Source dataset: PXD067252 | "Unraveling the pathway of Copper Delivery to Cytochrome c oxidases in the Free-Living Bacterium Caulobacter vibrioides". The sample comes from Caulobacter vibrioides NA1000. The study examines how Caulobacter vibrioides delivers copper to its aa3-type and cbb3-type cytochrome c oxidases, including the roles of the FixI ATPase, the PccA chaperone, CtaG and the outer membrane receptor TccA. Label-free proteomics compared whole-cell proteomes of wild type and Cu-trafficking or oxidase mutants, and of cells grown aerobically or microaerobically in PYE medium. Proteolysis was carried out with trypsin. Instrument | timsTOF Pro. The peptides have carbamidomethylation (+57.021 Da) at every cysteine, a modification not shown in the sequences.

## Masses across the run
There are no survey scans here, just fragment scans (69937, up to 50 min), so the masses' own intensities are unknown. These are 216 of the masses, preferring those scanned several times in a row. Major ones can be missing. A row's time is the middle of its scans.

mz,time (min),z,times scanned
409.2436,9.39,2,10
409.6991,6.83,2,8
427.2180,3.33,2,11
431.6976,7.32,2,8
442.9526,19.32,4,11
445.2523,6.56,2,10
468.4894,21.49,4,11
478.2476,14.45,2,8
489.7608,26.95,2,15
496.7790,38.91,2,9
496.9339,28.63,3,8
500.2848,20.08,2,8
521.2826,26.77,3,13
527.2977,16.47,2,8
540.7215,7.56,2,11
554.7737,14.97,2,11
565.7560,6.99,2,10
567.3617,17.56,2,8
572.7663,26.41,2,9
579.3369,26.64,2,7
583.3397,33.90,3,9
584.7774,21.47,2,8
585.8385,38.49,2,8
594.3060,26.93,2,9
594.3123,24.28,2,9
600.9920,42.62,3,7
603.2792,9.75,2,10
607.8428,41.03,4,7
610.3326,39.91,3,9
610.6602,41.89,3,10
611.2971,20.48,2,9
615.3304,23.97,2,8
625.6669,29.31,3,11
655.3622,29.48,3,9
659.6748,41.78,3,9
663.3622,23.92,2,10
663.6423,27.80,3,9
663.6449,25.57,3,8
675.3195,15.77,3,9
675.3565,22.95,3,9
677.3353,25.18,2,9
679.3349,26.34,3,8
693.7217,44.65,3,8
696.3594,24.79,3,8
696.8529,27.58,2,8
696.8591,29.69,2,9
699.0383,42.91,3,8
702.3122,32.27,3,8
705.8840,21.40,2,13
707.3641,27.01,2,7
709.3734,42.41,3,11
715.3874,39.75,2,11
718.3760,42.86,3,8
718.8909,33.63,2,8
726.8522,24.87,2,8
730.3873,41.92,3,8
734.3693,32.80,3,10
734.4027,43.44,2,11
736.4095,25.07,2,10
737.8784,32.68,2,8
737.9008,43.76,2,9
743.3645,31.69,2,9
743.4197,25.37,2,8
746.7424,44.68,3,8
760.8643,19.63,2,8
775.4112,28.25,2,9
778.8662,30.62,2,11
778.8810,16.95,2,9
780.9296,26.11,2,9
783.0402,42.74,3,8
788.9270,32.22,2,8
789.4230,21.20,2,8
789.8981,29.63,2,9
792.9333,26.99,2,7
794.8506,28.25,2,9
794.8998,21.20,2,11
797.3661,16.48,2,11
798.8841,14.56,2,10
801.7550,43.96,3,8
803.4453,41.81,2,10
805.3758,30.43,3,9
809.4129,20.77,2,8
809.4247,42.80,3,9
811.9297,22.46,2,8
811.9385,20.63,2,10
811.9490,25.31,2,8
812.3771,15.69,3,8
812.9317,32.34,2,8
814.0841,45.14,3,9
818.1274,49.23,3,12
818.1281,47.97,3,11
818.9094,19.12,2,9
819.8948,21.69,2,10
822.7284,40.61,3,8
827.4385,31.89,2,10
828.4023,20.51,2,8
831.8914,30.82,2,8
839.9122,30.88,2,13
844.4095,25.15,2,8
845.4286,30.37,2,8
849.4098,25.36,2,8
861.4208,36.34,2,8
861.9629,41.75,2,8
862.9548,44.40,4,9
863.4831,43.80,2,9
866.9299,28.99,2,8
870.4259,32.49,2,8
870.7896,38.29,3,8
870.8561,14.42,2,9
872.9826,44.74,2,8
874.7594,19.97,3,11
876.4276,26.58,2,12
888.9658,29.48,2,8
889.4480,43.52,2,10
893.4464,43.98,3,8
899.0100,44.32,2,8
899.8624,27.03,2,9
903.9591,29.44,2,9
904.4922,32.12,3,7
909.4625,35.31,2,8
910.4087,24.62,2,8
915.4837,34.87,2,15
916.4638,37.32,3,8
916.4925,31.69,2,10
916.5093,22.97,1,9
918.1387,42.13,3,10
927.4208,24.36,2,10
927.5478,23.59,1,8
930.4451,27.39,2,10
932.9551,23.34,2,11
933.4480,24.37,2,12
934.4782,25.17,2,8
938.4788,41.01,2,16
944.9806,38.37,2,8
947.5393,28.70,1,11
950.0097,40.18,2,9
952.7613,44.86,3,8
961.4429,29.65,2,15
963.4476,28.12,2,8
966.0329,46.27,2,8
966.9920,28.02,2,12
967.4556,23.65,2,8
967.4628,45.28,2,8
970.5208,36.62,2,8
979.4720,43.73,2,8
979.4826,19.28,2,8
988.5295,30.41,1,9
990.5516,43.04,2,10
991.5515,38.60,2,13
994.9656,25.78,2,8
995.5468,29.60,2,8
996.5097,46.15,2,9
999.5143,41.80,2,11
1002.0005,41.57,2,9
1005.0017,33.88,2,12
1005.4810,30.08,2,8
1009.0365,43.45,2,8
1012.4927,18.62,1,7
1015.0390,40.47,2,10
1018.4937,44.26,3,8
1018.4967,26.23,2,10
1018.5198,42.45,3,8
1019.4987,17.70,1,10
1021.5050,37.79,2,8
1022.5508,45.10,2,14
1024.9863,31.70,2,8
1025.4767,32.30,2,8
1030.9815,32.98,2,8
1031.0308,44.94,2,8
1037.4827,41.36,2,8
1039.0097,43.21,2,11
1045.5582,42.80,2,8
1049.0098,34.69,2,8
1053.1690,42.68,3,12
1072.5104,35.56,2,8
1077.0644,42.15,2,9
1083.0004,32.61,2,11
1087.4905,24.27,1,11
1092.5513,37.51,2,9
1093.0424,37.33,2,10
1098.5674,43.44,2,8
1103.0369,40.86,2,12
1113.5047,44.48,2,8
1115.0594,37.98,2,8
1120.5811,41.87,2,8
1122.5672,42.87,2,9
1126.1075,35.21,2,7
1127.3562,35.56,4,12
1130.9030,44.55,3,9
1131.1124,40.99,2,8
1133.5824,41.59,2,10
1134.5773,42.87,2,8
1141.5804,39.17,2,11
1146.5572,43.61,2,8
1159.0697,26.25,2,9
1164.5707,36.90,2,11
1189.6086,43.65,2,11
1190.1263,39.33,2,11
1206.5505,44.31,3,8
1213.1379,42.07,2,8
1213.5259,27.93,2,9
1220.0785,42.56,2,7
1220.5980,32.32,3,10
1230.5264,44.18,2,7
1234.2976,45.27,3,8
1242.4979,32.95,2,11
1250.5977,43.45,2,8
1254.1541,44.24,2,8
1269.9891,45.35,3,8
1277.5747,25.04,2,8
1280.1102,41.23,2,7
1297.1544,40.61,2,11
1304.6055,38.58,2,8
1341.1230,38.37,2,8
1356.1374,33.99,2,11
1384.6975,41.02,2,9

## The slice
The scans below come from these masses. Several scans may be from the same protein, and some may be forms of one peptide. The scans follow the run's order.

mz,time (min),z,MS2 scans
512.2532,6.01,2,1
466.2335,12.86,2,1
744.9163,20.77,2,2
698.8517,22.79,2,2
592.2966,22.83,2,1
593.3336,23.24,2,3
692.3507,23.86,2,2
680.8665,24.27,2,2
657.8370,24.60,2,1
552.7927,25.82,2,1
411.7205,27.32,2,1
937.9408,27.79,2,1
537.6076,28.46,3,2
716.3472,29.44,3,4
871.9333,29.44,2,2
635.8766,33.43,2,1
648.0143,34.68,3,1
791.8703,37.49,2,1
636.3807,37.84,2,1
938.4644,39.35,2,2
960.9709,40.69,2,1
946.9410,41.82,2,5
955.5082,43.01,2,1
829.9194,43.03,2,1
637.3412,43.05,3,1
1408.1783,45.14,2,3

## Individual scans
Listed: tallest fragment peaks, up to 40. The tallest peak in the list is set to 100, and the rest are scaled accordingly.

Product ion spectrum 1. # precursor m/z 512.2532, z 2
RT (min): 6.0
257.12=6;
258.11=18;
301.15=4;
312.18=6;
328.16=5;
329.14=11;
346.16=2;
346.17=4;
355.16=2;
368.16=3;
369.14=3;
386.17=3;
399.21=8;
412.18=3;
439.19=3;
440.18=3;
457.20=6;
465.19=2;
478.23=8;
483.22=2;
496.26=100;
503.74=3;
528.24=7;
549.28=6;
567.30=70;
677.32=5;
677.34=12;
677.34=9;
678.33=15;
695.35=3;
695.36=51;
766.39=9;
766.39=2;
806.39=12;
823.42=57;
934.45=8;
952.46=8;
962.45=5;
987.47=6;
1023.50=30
Top hit: AEGAQAPSHR
ID confidence: 99%
Next best: n/a
Protein: Alanine--tRNA ligase (alaS, Q9A5C1)
Fragment assignments:
- 496.26: y4
- 567.30: y5
- 823.42: y8
- 695.36: y6
- 1023.50: parent
- 258.11: b3
- 678.33: y6-NH3
- 806.39: y8-NH3
- 329.14: b4
- 677.34: y6-H2O
- 934.45: y9-H2O
- 399.21: y3
- 952.46: y9
- 528.24: b6
- 312.18: y2
- 457.20: b5
- 257.12: int. GAQ
- 328.16: int. GAQA
- 301.15: a4
- 503.74: parent-NH3^2
- 439.19: b5-H2O
- 440.18: b5-NH3
- 386.17: int. EGAQ
- 766.39: y7

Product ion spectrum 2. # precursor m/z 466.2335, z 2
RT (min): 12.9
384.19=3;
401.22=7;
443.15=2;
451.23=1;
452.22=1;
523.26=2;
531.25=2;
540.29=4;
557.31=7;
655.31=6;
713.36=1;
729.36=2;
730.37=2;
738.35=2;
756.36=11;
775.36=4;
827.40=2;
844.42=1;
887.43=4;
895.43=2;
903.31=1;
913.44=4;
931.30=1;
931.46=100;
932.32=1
Top hit: SAERSEPR
ID confidence: 85%
Next best: SAESREPR (prob. 5%)
These differ by one swap of neighbours.
Protein: Uncharacterized protein (CC_0825, Q9A9Y6)
Fragment assignments, assuming the first:
- 931.46: parent
- 756.36: y6-NH3
- 401.22: y3
- 384.19: y3-NH3
- 827.40: y7-NH3
- 531.25: b5
- 844.42: y7

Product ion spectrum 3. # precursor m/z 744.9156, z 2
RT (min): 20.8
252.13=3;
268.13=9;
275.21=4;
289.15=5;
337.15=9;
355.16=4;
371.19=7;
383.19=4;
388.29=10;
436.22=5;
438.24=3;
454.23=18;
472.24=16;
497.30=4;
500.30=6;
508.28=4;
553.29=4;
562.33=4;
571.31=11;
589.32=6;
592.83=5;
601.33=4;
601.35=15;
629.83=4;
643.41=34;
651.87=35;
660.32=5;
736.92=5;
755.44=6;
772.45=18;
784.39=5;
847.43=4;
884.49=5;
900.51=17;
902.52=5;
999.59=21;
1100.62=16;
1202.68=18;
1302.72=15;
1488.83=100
Top hit: SVTTTVQEPGTIKK
ID confidence: 99%
Next best: n/a
Protein: Flagellar M-ring protein (fliF, Q04954)
Fragment assignments:
- 1488.83: parent
- 651.87: y12^2
- 643.41: y6
- 999.59: y9
- 454.23: int. VQEP
- 772.45: y7
- 900.51: y8
- 472.24: b5-H2O
- 1100.62: y10
- 601.35: y11^2
- 1302.72: y12
- 571.31: b6-H2O
- 388.29: y3
- 337.15: int. QEP-H2O
- 371.19: b4-H2O
- 500.30: y9^2
- 589.32: b6
- 755.44: y7-NH3
- 592.83: y11-NH3^2
- 497.30: int. PGTIK
- 355.16: int. QEP
- 275.21: y2

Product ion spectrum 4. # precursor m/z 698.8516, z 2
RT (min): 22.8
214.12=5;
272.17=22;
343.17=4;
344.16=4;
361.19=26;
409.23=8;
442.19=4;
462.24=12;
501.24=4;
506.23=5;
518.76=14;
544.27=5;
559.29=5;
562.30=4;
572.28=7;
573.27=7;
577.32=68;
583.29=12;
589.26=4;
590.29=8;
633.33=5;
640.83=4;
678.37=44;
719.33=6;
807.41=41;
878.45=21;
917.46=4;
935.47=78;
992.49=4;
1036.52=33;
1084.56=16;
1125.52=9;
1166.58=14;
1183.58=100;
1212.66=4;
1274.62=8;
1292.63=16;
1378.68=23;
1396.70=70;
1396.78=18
Top hit: NVFTGAETPAHPR
ID confidence: 99%
Next best: n/a
Protein: Alanine--tRNA ligase (alaS, Q9A5C1)
Fragment assignments:
- 1183.58: y11
- 935.47: y9
- 1396.70: parent
- 577.32: y5
- 678.37: y6
- 807.41: y7
- 1036.52: y10
- 361.19: b3
- 272.17: y2
- 878.45: y8
- 518.76: y10^2
- 462.24: b4
- 583.29: y11-H2O^2
- 1125.52: b11
- 409.23: y3
- 590.29: b6
- 572.28: b6-H2O
- 573.27: b6-NH3
- 719.33: b7
- 214.12: b2
- 562.30: a6
- 501.24: b5-H2O
- 344.16: b3-NH3
- 343.17: b3-H2O
- 917.46: y9-H2O

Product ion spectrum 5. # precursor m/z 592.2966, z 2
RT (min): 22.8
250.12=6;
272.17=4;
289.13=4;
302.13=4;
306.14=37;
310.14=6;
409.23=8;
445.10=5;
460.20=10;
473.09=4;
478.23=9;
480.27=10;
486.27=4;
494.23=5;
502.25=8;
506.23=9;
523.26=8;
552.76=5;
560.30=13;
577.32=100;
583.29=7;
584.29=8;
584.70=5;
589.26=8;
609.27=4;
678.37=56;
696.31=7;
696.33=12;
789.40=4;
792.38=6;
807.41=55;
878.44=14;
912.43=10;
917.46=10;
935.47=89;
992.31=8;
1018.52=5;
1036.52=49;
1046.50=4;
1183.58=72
Relative to scan 4, the neutral mass is about 213.11 Da lighter. The peaks in common include scan 4's y2, y3, y5, y6, y7, y8, y9 and y10. Moved by the same mass: that scan's b7 to 506.23 (b5 here), b11 to 912.43 (b9 here).
Top hit: FTGAETPAHPR
ID confidence: 99%
Next best: n/a
Protein: Alanine--tRNA ligase (alaS, Q9A5C1)
Fragment assignments:
- 577.32: y5
- 935.47: y9
- 1183.58: parent
- 678.37: y6
- 807.41: y7
- 1036.52: y10
- 306.14: b3
- 878.44: y8
- 560.30: y5-NH3
- 917.46: y9-H2O
- 912.43: b9
- 480.27: y4
- 506.23: b5
- 478.23: a5
- 409.23: y3
- 589.26: b6-H2O
- 583.29: parent-H2O^2
- 1018.52: y10-H2O
- 302.13: int. AET
- 272.17: y2
- 789.40: y7-H2O

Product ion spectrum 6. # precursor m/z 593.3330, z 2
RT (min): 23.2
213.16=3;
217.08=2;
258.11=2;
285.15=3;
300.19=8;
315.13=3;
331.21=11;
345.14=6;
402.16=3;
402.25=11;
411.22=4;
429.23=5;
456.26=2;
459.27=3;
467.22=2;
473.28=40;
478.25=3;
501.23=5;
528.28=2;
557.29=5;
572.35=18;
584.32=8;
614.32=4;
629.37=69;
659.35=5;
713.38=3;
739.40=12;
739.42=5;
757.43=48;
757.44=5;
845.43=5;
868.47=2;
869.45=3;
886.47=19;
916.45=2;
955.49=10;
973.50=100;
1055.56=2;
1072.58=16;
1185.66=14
Top hit: IVSEQGVAAGVR
ID confidence: 99%
Next best: n/a
Protein: Alanine--tRNA ligase (alaS, Q9A5C1)
Fragment assignments:
- 973.50: y10
- 629.37: y7
- 757.43: y8
- 473.28: y5
- 886.47: y9
- 572.35: y6
- 1072.58: y11
- 1185.66: parent
- 331.21: y3
- 402.25: y4
- 955.49: y10-H2O
- 584.32: parent-H2O^2
- 300.19: b3
- 345.14: int. SEQ
- 429.23: b4
- 557.29: b5
- 614.32: b6
- 411.22: b4-H2O
- 402.16: int. SEQG
- 869.45: y9-NH3
- 478.25: y10-H2O^2
- 315.13: int. EQG
- 213.16: b2
- 285.15: int. QGV
- 713.38: b7
- 528.28: y11-NH3^2
- 217.08: int. SE
- 258.11: int. EQ
- 868.47: y9-H2O
- 456.26: y5-NH3

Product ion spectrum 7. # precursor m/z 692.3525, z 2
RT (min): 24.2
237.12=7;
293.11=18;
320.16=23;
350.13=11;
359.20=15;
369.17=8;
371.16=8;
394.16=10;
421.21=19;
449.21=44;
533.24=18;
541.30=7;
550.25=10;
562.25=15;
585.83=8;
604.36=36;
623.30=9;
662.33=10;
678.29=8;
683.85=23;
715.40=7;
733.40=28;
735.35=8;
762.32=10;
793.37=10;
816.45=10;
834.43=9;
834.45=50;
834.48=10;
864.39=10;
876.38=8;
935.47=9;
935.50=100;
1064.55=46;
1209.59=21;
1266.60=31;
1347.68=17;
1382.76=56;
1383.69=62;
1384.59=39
Top hit: VGYETTETTGVVK
ID confidence: 90%
Next best: n/a
Protein: Alanine--tRNA ligase (alaS, Q9A5C1)
Fragment assignments:
- 935.50: y9
- 834.45: y8
- 1064.55: y10
- 449.21: b4
- 604.36: y6
- 1266.60: y12-H2O
- 733.40: y7
- 320.16: b3
- 683.85: parent-NH3^2
- 1209.59: y11-H2O
- 293.11: int. YE
- 350.13: int. GYE
- 762.32: b7-H2O
- 816.45: y8-H2O
- 550.25: b5
- 715.40: y7-H2O

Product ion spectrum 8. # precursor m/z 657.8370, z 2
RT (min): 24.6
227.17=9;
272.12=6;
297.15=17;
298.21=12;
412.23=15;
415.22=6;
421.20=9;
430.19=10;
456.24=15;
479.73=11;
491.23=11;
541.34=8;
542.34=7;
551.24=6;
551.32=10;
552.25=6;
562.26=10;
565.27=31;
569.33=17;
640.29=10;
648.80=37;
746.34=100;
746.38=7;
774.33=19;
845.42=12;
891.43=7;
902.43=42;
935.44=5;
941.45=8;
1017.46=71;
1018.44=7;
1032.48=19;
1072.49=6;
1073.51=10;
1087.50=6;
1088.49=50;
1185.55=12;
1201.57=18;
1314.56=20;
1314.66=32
Top hit: LLADGVSPSNEGR
ID confidence: 99%
Next best: n/a
Protein: Alanine--tRNA ligase (alaS, Q9A5C1)
Fragment assignments:
- 746.34: y7
- 1017.46: y10
- 1088.49: y11
- 902.43: y9
- 1314.66: parent
- 1201.57: y12
- 569.33: b6
- 845.42: y8
- 298.21: b3
- 551.32: b6-H2O
- 562.26: y5
- 227.17: b2
- 272.12: int. DGV

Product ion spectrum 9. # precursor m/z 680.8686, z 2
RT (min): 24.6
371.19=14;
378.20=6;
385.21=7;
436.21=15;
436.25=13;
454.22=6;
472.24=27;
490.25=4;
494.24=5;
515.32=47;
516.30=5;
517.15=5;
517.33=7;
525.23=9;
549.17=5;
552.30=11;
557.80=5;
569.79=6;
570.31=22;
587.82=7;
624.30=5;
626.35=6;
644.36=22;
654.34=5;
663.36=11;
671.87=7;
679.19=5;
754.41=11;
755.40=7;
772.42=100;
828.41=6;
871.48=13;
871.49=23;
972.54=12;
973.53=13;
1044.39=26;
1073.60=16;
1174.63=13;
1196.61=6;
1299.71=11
Relative to scan 3, the neutral mass is about 128.09 Da lighter. Moved by the same mass, divided by the ion's charge: scan 3's y6 to 515.32 (y5 here), y7 to 644.36 (y6 here), y8 to 772.42 (y7 here), y9 to 871.49 (y8 here), y9^2 to 436.25 (y8^2 here).
Top hit: SVTTTVQEPGTIK
ID confidence: 99%
Next best: n/a
Protein: Flagellar M-ring protein (fliF, Q04954)
Fragment assignments:
- 772.42: y7
- 515.32: y5
- 472.24: b5-H2O
- 871.49: y8
- 644.36: y6
- 1073.60: y10
- 371.19: b4-H2O
- 436.25: y8^2
- 1174.63: y11
- 972.54: y9
- 754.41: y7-H2O
- 587.82: y11^2
- 671.87: parent-H2O^2
- 755.40: y7-NH3
- 1196.61: b12-H2O
- 828.41: b8-H2O
- 378.20: y7-NH3^2
- 626.35: y6-H2O
- 490.25: b5

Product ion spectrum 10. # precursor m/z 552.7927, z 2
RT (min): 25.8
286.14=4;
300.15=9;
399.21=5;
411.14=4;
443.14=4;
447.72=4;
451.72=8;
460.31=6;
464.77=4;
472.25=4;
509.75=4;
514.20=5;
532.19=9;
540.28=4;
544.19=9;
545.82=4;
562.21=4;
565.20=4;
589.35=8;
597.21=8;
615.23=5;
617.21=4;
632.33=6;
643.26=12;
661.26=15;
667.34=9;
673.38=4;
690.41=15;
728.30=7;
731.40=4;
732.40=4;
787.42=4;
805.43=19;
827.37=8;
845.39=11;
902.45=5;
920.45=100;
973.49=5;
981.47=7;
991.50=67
Top hit: LADDTETVLK
ID confidence: 99%
Next best: n/a
Protein: Magnesium and cobalt efflux protein corC-like protein (CCNA_00369, A0A0H3C5Q3)
Fragment assignments:
- 920.45: y8
- 991.50: y9
- 805.43: y7
- 690.41: y6
- 845.39: b8
- 300.15: b3
- 589.35: y5
- 827.37: b8-H2O
- 451.72: y8-H2O^2
- 728.30: b7-H2O
- 460.31: y4
- 902.45: y8-H2O
- 973.49: y9-H2O
- 787.42: y7-H2O
- 673.38: y6-NH3

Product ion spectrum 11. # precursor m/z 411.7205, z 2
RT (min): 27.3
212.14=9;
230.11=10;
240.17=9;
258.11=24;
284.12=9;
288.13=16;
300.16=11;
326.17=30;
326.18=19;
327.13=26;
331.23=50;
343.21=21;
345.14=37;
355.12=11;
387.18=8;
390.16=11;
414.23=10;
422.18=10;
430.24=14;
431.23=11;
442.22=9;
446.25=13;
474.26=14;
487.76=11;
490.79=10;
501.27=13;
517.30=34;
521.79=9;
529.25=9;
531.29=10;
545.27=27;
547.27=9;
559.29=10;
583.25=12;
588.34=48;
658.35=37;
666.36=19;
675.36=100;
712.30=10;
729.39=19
Top hit: FSAADLAK
ID confidence: 99%
Next best: n/a
Protein: Alanine--tRNA ligase (alaS, Q9A5C1)
Fragment assignments:
- 675.36: y7
- 331.23: y3
- 588.34: y6
- 345.14: int. SAAD
- 658.35: y7-NH3
- 517.30: y5
- 288.13: b3-H2O
- 446.25: y4
- 300.16: int. ADL
- 230.11: int. SAA

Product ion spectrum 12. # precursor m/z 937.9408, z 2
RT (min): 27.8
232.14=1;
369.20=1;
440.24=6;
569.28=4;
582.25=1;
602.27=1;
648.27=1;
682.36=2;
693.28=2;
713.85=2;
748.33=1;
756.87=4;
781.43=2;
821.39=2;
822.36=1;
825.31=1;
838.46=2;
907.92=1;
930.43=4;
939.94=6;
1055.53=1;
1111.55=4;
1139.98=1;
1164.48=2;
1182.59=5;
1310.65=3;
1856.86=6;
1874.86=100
Top hit: YAESGGQAGDTGVIEAHGR
ID confidence: 90%
Next best: n/a
Protein: Alanine--tRNA ligase (alaS, Q9A5C1)
Fragment assignments:
- 1874.86: parent
- 440.24: y4
- 1182.59: y12
- 1111.55: y11
- 569.28: y5
- 1310.65: y13
- 682.36: y6
- 693.28: b7
- 838.46: y8
- 781.43: y7
- 369.20: y3
- 232.14: y2
- 822.36: b17^2

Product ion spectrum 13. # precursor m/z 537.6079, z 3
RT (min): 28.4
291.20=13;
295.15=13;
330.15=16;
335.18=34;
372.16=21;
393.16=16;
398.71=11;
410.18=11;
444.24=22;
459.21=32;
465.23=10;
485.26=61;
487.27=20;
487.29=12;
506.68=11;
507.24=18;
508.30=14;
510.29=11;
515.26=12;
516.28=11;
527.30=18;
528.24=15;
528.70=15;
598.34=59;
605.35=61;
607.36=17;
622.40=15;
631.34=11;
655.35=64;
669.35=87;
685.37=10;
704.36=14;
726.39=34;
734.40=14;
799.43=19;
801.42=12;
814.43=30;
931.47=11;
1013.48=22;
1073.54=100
Top hit: HAYLLGASEPLM[Oxidation]HR
ID confidence: 99%
Next best: n/a
Protein: Alanine--tRNA ligase (alaS, Q9A5C1)
Fragment assignments:
- 669.35: y5
- 655.35: b6
- 605.35: y5-CH4SO
- 485.26: b4
- 598.34: b5
- 335.18: y5^2
- 726.39: b7
- 459.21: y3
- 1013.48: y9
- 372.16: b3
- 507.24: y9^2
- 295.15: y2-NH3
- 516.28: parent-CH4SO^3

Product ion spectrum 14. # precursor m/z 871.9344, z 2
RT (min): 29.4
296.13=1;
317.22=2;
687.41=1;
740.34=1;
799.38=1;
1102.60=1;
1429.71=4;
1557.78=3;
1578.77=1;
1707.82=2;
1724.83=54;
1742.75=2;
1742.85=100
Top hit: QGGAPDDSKAEEGLAAVK
ID confidence: 90%
Next best: n/a
Protein: Alanine--tRNA ligase (alaS, Q9A5C1)
Fragment assignments:
- 1742.85: parent
- 1429.71: y14
- 1557.78: y16
- 317.22: y3
- 1578.77: b17-H2O
- 799.38: y17-NH3^2
- 687.41: y7
- 296.13: b4-H2O
- 740.34: b16-H2O^2
- 1102.60: y11

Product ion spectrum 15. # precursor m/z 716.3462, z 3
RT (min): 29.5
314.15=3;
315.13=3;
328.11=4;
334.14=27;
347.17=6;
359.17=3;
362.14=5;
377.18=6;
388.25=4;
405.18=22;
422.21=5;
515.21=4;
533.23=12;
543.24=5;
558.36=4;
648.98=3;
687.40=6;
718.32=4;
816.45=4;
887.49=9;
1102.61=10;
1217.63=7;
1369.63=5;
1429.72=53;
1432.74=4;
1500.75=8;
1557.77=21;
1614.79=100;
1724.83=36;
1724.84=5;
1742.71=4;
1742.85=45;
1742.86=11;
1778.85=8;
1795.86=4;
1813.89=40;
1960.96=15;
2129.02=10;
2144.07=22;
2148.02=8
Relative to scan 14, the neutral mass is about 404.16 Da heavier. The peaks in common include scan 14's y7, y11, y14 and y16.
Top hit: ADFAQGGAPDDSKAEEGLAAVK
ID confidence: 99%
Next best: n/a
Protein: Alanine--tRNA ligase (alaS, Q9A5C1)
Fragment assignments:
- 1614.79: y17
- 1429.72: y14
- 1742.85: y18
- 1813.89: y19
- 334.14: b3
- 405.18: b4
- 1557.77: y16
- 1960.96: y20
- 533.23: b5
- 1102.61: y11
- 887.49: y9
- 1500.75: y15
- 1217.63: y12
- 377.18: a4
- 347.17: int. FAQ
- 687.40: y7
- 543.24: int. PDDSK
- 1724.84: y18-H2O
- 328.11: int. PDD
- 718.32: b8
- 388.25: y4
- 816.45: y8
- 558.36: y6
- 314.15: int. AQGG

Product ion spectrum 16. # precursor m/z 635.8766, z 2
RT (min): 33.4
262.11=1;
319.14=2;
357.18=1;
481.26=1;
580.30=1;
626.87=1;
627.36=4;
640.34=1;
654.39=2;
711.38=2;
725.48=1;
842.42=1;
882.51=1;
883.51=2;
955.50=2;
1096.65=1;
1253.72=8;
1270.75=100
Top hit: RAEALIVETLR
ID confidence: 90%
Next best: n/a
Protein: Alanine--tRNA ligase (alaS, Q9A5C1)
Fragment assignments:
- 1270.75: parent
- 627.36: parent-NH3^2
- 654.39: b6
- 882.51: b8
- 357.18: b3
- 1096.65: b10
- 626.87: parent-H2O^2

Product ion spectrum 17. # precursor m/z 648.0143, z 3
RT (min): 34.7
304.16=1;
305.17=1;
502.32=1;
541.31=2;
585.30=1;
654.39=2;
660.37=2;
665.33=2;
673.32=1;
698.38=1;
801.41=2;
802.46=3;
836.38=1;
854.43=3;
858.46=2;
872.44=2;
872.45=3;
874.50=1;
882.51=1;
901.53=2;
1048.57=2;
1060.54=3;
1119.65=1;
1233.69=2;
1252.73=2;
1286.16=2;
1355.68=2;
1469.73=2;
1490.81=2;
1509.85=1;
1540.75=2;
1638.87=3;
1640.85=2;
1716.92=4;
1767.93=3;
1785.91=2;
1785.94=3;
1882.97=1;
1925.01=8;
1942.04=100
Compared with scan 16, this peptide measures about 671.28 Da heavier. The peaks in common include that scan's b6 and b8. Moved by the same mass: that scan's b10 to 1767.93 (b15 here).
Top hit: RAEALIVETLRQEEER
ID confidence: 90%
Next best: n/a
Protein: Alanine--tRNA ligase (alaS, Q9A5C1)
Fragment assignments:
- 1942.04: parent
- 1060.54: y8
- 1638.87: b14
- 1785.94: y15
- 1767.93: b15
- 654.39: b6
- 541.31: b5
- 1252.73: b11
- 882.51: b8
- 304.16: y2
- 1509.85: b13
Probable co-eluting peptide: LREGELPGSMTLEDLKR/3 at m/z 648.68, with b5 585.30, y5 660.37, b6 698.38, y7 874.50

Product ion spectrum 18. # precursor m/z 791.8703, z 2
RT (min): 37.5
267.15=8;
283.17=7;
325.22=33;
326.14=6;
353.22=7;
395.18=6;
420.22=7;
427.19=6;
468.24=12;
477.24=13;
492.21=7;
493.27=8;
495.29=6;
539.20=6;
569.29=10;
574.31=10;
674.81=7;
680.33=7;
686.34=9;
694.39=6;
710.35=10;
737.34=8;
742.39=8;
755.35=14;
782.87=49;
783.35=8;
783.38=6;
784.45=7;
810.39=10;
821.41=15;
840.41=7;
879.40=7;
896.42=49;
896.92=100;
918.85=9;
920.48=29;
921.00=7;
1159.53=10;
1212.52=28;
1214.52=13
Top hit: GLTVDTDAFDAAMQK
ID confidence: 60%
Next best: something unlisted (prob. 40%)
Protein: Alanine--tRNA ligase (alaS, Q9A5C1), if the peptide is right
Fragment assignments:
- 782.87: parent-H2O^2
- 1212.52: y11
- 755.35: b8-H2O
- 477.24: y4
- 468.24: b5-H2O
- 1159.53: b12-H2O
- 569.29: b6-H2O
- 810.39: y7
- 783.35: parent-NH3^2
- 353.22: b4-H2O

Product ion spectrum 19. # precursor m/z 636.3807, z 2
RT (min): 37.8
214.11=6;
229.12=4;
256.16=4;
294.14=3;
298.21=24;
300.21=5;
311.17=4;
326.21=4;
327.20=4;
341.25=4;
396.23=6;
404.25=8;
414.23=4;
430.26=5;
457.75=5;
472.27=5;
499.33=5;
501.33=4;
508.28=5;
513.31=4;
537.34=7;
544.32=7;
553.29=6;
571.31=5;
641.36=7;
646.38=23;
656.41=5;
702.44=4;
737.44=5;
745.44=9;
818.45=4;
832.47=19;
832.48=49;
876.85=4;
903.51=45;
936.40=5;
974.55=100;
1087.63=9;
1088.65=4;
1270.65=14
Top hit: ALIAASVELTGVK
ID confidence: 99%
Next best: n/a
Protein: Alanine--tRNA ligase (alaS, Q9A5C1)
Fragment assignments:
- 974.55: y10
- 832.48: y8
- 903.51: y9
- 298.21: b3
- 646.38: y6
- 1087.63: y11
- 745.44: y7
- 404.25: y4
- 544.32: y11^2
- 499.33: y5-H2O
- 229.12: int. VE

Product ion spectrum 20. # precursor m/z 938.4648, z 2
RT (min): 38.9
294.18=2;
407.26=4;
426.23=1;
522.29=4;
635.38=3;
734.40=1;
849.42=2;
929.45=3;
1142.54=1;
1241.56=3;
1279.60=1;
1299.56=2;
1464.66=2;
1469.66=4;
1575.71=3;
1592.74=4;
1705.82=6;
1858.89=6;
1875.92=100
Top hit: AVLQGQHDNYDIDLFK
ID confidence: 99%
Next best: n/a
Protein: Alanine--tRNA ligase (alaS, Q9A5C1)
Fragment assignments:
- 1875.92: parent
- 1705.82: y14
- 522.29: y4
- 407.26: y3
- 1469.66: b13
- 1592.74: y13
- 635.38: y5
- 1575.71: y13-NH3
- 1241.56: b11
- 929.45: parent-H2O^2
- 294.18: y2
- 1464.66: y12
- 849.42: b8
- 734.40: b7
- 1279.60: y10
- 1142.54: y9

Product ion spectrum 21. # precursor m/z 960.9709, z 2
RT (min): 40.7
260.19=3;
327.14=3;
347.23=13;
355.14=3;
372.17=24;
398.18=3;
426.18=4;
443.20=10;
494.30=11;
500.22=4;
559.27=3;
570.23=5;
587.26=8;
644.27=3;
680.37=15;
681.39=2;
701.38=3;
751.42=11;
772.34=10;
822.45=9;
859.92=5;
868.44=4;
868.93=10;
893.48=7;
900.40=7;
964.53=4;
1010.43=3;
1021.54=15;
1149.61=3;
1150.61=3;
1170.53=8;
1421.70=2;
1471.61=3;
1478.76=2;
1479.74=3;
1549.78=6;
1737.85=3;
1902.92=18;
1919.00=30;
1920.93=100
Top hit: ANWAGSGQQGAAAAWFSIK
ID confidence: 99%
Next best: n/a
Protein: Alanine--tRNA ligase (alaS, Q9A5C1)
Fragment assignments:
- 1920.93: parent
- 372.17: b3
- 680.37: y5
- 1021.54: y10
- 347.23: y3
- 751.42: y6
- 494.30: y4
- 772.34: b8
- 443.20: b4
- 822.45: y7
- 587.26: b6
- 1170.53: b13
- 900.40: b9
- 893.48: y8
- 1549.78: y16
- 570.23: b6-NH3
- 859.92: y17-NH3^2
- 868.44: y17^2
- 500.22: b5
- 964.53: y9
- 426.18: b4-NH3
- 1150.61: y11 13C
- 355.14: b3-NH3
- 1149.61: y11
- 1010.43: b11-H2O
- 644.27: b7
- 1421.70: y14
- 1478.76: y15

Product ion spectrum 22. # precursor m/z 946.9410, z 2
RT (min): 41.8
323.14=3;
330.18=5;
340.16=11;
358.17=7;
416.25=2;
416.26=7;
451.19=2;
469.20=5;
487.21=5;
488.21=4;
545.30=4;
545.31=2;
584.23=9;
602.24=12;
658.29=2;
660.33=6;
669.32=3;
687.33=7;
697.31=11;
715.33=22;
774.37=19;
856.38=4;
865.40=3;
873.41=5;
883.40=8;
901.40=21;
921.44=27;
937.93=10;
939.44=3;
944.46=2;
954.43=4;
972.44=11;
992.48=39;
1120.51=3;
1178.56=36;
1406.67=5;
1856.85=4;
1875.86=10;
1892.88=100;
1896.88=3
Top hit: GGGSVEDLWAFNDEGLAR
ID confidence: 99%
Next best: n/a
Protein: Exodeoxyribonuclease 7 large subunit (xseA, B8GYM1)
Fragment assignments:
- 1892.88: parent
- 992.48: y9
- 1178.56: y10
- 921.44: y8
- 715.33: b8
- 901.40: b9
- 774.37: y7
- 602.24: b7
- 972.44: b10
- 340.16: b5-H2O
- 697.31: b8-H2O
- 937.93: parent-H2O^2
- 584.23: b7-H2O
- 883.40: b9-H2O
- 416.26: y4
- 687.33: a8
- 358.17: b5
- 660.33: y6
- 330.18: a5
- 469.20: b6-H2O
- 487.21: b6
- 1406.67: y12
- 873.41: a9
- 954.43: b10-H2O

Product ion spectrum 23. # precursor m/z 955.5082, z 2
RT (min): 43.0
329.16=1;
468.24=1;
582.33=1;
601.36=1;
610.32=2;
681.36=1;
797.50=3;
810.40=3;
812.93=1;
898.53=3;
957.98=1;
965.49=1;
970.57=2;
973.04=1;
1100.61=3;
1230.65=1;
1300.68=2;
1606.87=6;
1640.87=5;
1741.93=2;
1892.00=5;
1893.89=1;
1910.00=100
Top hit: APTPTAAAEMATPVLAELR
ID confidence: 99%
Next best: n/a
Protein: Exodeoxyribonuclease 7 large subunit (xseA, B8GYM1)
Fragment assignments:
- 1910.00: parent
- 1640.87: y16
- 898.53: y8
- 797.50: y7
- 810.40: b9
- 1100.61: y10
- 610.32: b7
- 1300.68: y12
- 1741.93: y17
- 681.36: b8
- 468.24: b5
- 601.36: y5

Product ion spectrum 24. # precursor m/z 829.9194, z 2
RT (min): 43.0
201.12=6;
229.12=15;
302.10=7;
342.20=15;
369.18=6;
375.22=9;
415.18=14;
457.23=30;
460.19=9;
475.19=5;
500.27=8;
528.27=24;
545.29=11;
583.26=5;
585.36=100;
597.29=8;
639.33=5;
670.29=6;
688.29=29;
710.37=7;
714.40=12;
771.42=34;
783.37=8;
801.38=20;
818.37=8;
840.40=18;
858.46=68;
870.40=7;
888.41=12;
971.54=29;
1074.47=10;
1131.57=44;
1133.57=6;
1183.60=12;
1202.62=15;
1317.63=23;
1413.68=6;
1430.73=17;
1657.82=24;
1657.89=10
Top hit: DLLDACLSGEPLDLK
ID confidence: 99%
Next best: n/a
Protein: Magnesium and cobalt efflux protein corC-like protein (CCNA_00369, A0A0H3C5Q3)
Fragment assignments:
- 585.36: y5
- 858.46: y8
- 1131.57: y10
- 771.42: y7
- 457.23: b4
- 971.54: y9
- 688.29: b6
- 528.27: b5
- 1317.63: y12
- 801.38: b7
- 1430.73: y13
- 342.20: b3
- 229.12: b2
- 1202.62: y11
- 714.40: y6
- 888.41: b8
- 1074.47: b10
- 375.22: y3
- 460.19: int. LDAC
- 783.37: b7-H2O
- 500.27: a5
- 870.40: b8-H2O
- 201.12: a2
- 670.29: b6-H2O
- 1413.68: y13-NH3
Probable co-eluting peptide: IMDDPFVGSLTFCR/2 at m/z 829.39, with b4 475.19, y4 583.26, b7 818.37, y7 840.40, y10 1183.60

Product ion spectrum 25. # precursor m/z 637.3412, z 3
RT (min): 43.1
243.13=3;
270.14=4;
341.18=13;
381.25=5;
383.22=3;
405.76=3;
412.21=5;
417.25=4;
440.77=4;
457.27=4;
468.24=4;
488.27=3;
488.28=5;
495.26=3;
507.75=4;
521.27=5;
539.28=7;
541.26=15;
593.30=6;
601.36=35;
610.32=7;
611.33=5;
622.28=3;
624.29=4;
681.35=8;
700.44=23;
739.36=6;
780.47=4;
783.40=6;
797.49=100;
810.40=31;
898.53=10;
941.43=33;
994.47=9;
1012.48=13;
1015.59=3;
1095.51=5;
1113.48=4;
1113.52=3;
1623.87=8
Same neutral mass as scan 23, at another charge and at about the same time. Recurring here: scan 23's b5, b7, b8, b9, y5, y7 and y8.
Top hit: APTPTAAAEMATPVLAELR
ID confidence: 99%
Next best: n/a
Protein: Exodeoxyribonuclease 7 large subunit (xseA, B8GYM1)
Fragment assignments:
- 797.49: y7
- 601.36: y5
- 941.43: b10
- 810.40: b9
- 700.44: y6
- 541.26: int. PTAAAE
- 1012.48: b11
- 341.18: int. PTAA
- 898.53: y8
- 994.47: b11-H2O
- 681.35: b8
- 539.28: b6
- 610.32: b7
- 488.28: y4
- 1095.51: b12-H2O
- 381.25: int. PVLA
- 521.27: b6-H2O
- 440.77: y8-H2O^2
- 417.25: y3
- 468.24: b5
- 270.14: b3
- 780.47: y7-NH3
- 1113.52: b12
- 243.13: int. EL

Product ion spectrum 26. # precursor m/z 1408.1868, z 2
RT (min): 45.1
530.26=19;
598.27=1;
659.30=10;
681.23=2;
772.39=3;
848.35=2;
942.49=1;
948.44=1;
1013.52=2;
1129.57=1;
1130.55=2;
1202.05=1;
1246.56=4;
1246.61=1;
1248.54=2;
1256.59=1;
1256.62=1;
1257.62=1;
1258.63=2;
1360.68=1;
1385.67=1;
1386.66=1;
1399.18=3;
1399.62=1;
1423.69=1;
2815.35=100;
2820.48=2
Top hit: NTSVTSEEVEAVLAEGADAGLIEPEER
ID confidence: 90%
Next best: n/a
Protein: Magnesium and cobalt efflux protein corC-like protein (CCNA_00369, A0A0H3C5Q3)
Fragment assignments:
- 2815.35: parent
- 530.26: y4
- 659.30: y5
- 1246.56: b12
- 1399.18: parent-H2O^2
- 772.39: y6
- 848.35: b8
- 1013.52: y9
- 1258.63: y12 13C2
- 1385.67: y13
- 942.49: y8
- 1257.62: y12 13C
- 1256.62: y12

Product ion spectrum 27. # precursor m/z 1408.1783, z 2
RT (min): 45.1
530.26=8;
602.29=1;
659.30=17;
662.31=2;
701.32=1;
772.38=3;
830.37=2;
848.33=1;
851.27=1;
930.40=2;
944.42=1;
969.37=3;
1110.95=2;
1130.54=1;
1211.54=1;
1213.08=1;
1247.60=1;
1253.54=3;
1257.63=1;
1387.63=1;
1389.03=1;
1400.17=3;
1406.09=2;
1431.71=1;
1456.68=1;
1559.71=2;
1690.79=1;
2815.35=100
Same precursor as scan 26 and at about the same time. Shared peaks include scan 26's y4, y5 and y6.
Top hit: NTSVTSEEVEAVLAEGADAGLIEPEER
ID confidence: 60%
Next best: something unlisted (prob. 40%)
Protein: Magnesium and cobalt efflux protein corC-like protein (CCNA_00369, A0A0H3C5Q3), if the peptide is right
Fragment assignments:
- 2815.35: parent
- 659.30: y5
- 530.26: y4
- 772.38: y6
- 830.37: b8-H2O
- 930.40: b9-NH3
- 1456.68: y14
- 701.32: b7-H2O

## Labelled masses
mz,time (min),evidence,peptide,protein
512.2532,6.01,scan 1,AEGAQAPSHR,alaS
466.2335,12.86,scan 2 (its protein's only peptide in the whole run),SAERSEPR,Uncharacterized protein (Q9A9Y6) (rests on one peptide)
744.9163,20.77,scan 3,SVTTTVQEPGTIKK,fliF
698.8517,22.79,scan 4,NVFTGAETPAHPR,alaS
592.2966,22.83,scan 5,FTGAETPAHPR,alaS
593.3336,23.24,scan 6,IVSEQGVAAGVR,alaS
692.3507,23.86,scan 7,VGYETTETTGVVK,alaS
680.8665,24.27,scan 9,SVTTTVQEPGTIK,fliF
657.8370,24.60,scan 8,LLADGVSPSNEGR,alaS
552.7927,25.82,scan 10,LADDTETVLK,Magnesium and cobalt efflux protein corC-like protein (A0A0H3C5Q3)
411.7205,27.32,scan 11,FSAADLAK,alaS
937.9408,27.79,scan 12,YAESGGQAGDTGVIEAHGR,alaS
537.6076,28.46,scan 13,HAYLLGASEPLM[Oxidation]HR,alaS
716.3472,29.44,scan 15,ADFAQGGAPDDSKAEEGLAAVK,alaS
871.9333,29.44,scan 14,QGGAPDDSKAEEGLAAVK,alaS
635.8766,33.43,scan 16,RAEALIVETLR,alaS
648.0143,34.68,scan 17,RAEALIVETLRQEEER,alaS
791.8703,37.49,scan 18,GLTVDTDAFDAAMQK (uncertain),"alaS, if the peptide is right"
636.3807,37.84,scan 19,ALIAASVELTGVK,alaS
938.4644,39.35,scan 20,AVLQGQHDNYDIDLFK,alaS
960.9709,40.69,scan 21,ANWAGSGQQGAAAAWFSIK,alaS
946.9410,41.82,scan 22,GGGSVEDLWAFNDEGLAR,xseA
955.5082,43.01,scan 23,APTPTAAAEMATPVLAELR,xseA
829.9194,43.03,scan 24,DLLDACLSGEPLDLK,Magnesium and cobalt efflux protein corC-like protein (A0A0H3C5Q3)
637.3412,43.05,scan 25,APTPTAAAEMATPVLAELR,xseA
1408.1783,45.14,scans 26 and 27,NTSVTSEEVEAVLAEGADAGLIEPEER,Magnesium and cobalt efflux protein corC-like protein (A0A0H3C5Q3)

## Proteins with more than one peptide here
- Scans 1, 4, 5, 6, 7, 8, 11, 12, 13, 14, 15, 16, 17, 19, 20 and 21: 16 peptides of Alanine--tRNA ligase (alaS, Q9A5C1). These scans cover residues 48-60, 236-274, 286-298, 312-325, 343-358, 431-449, 458-470, 498-516, 689-700, 832-839 and 854-875 of its 880 residues. Scan 18 may belong here too.
- Scans 3 and 9: 2 peptides of Flagellar M-ring protein (fliF, Q04954). These scans cover residues 318-331 of its 536 residues.
- Scans 10, 24 and 26: 3 peptides of Magnesium and cobalt efflux protein corC-like protein (CCNA_00369, A0A0H3C5Q3). These scans cover residues 175-201, 230-239 and 268-282 of its 437 residues. Scan 27 may belong here too.
- Scans 22, 23 and 25: 2 peptides of Exodeoxyribonuclease 7 large subunit (xseA, B8GYM1). These scans cover residues 215-232 and 262-280 of its 505 residues.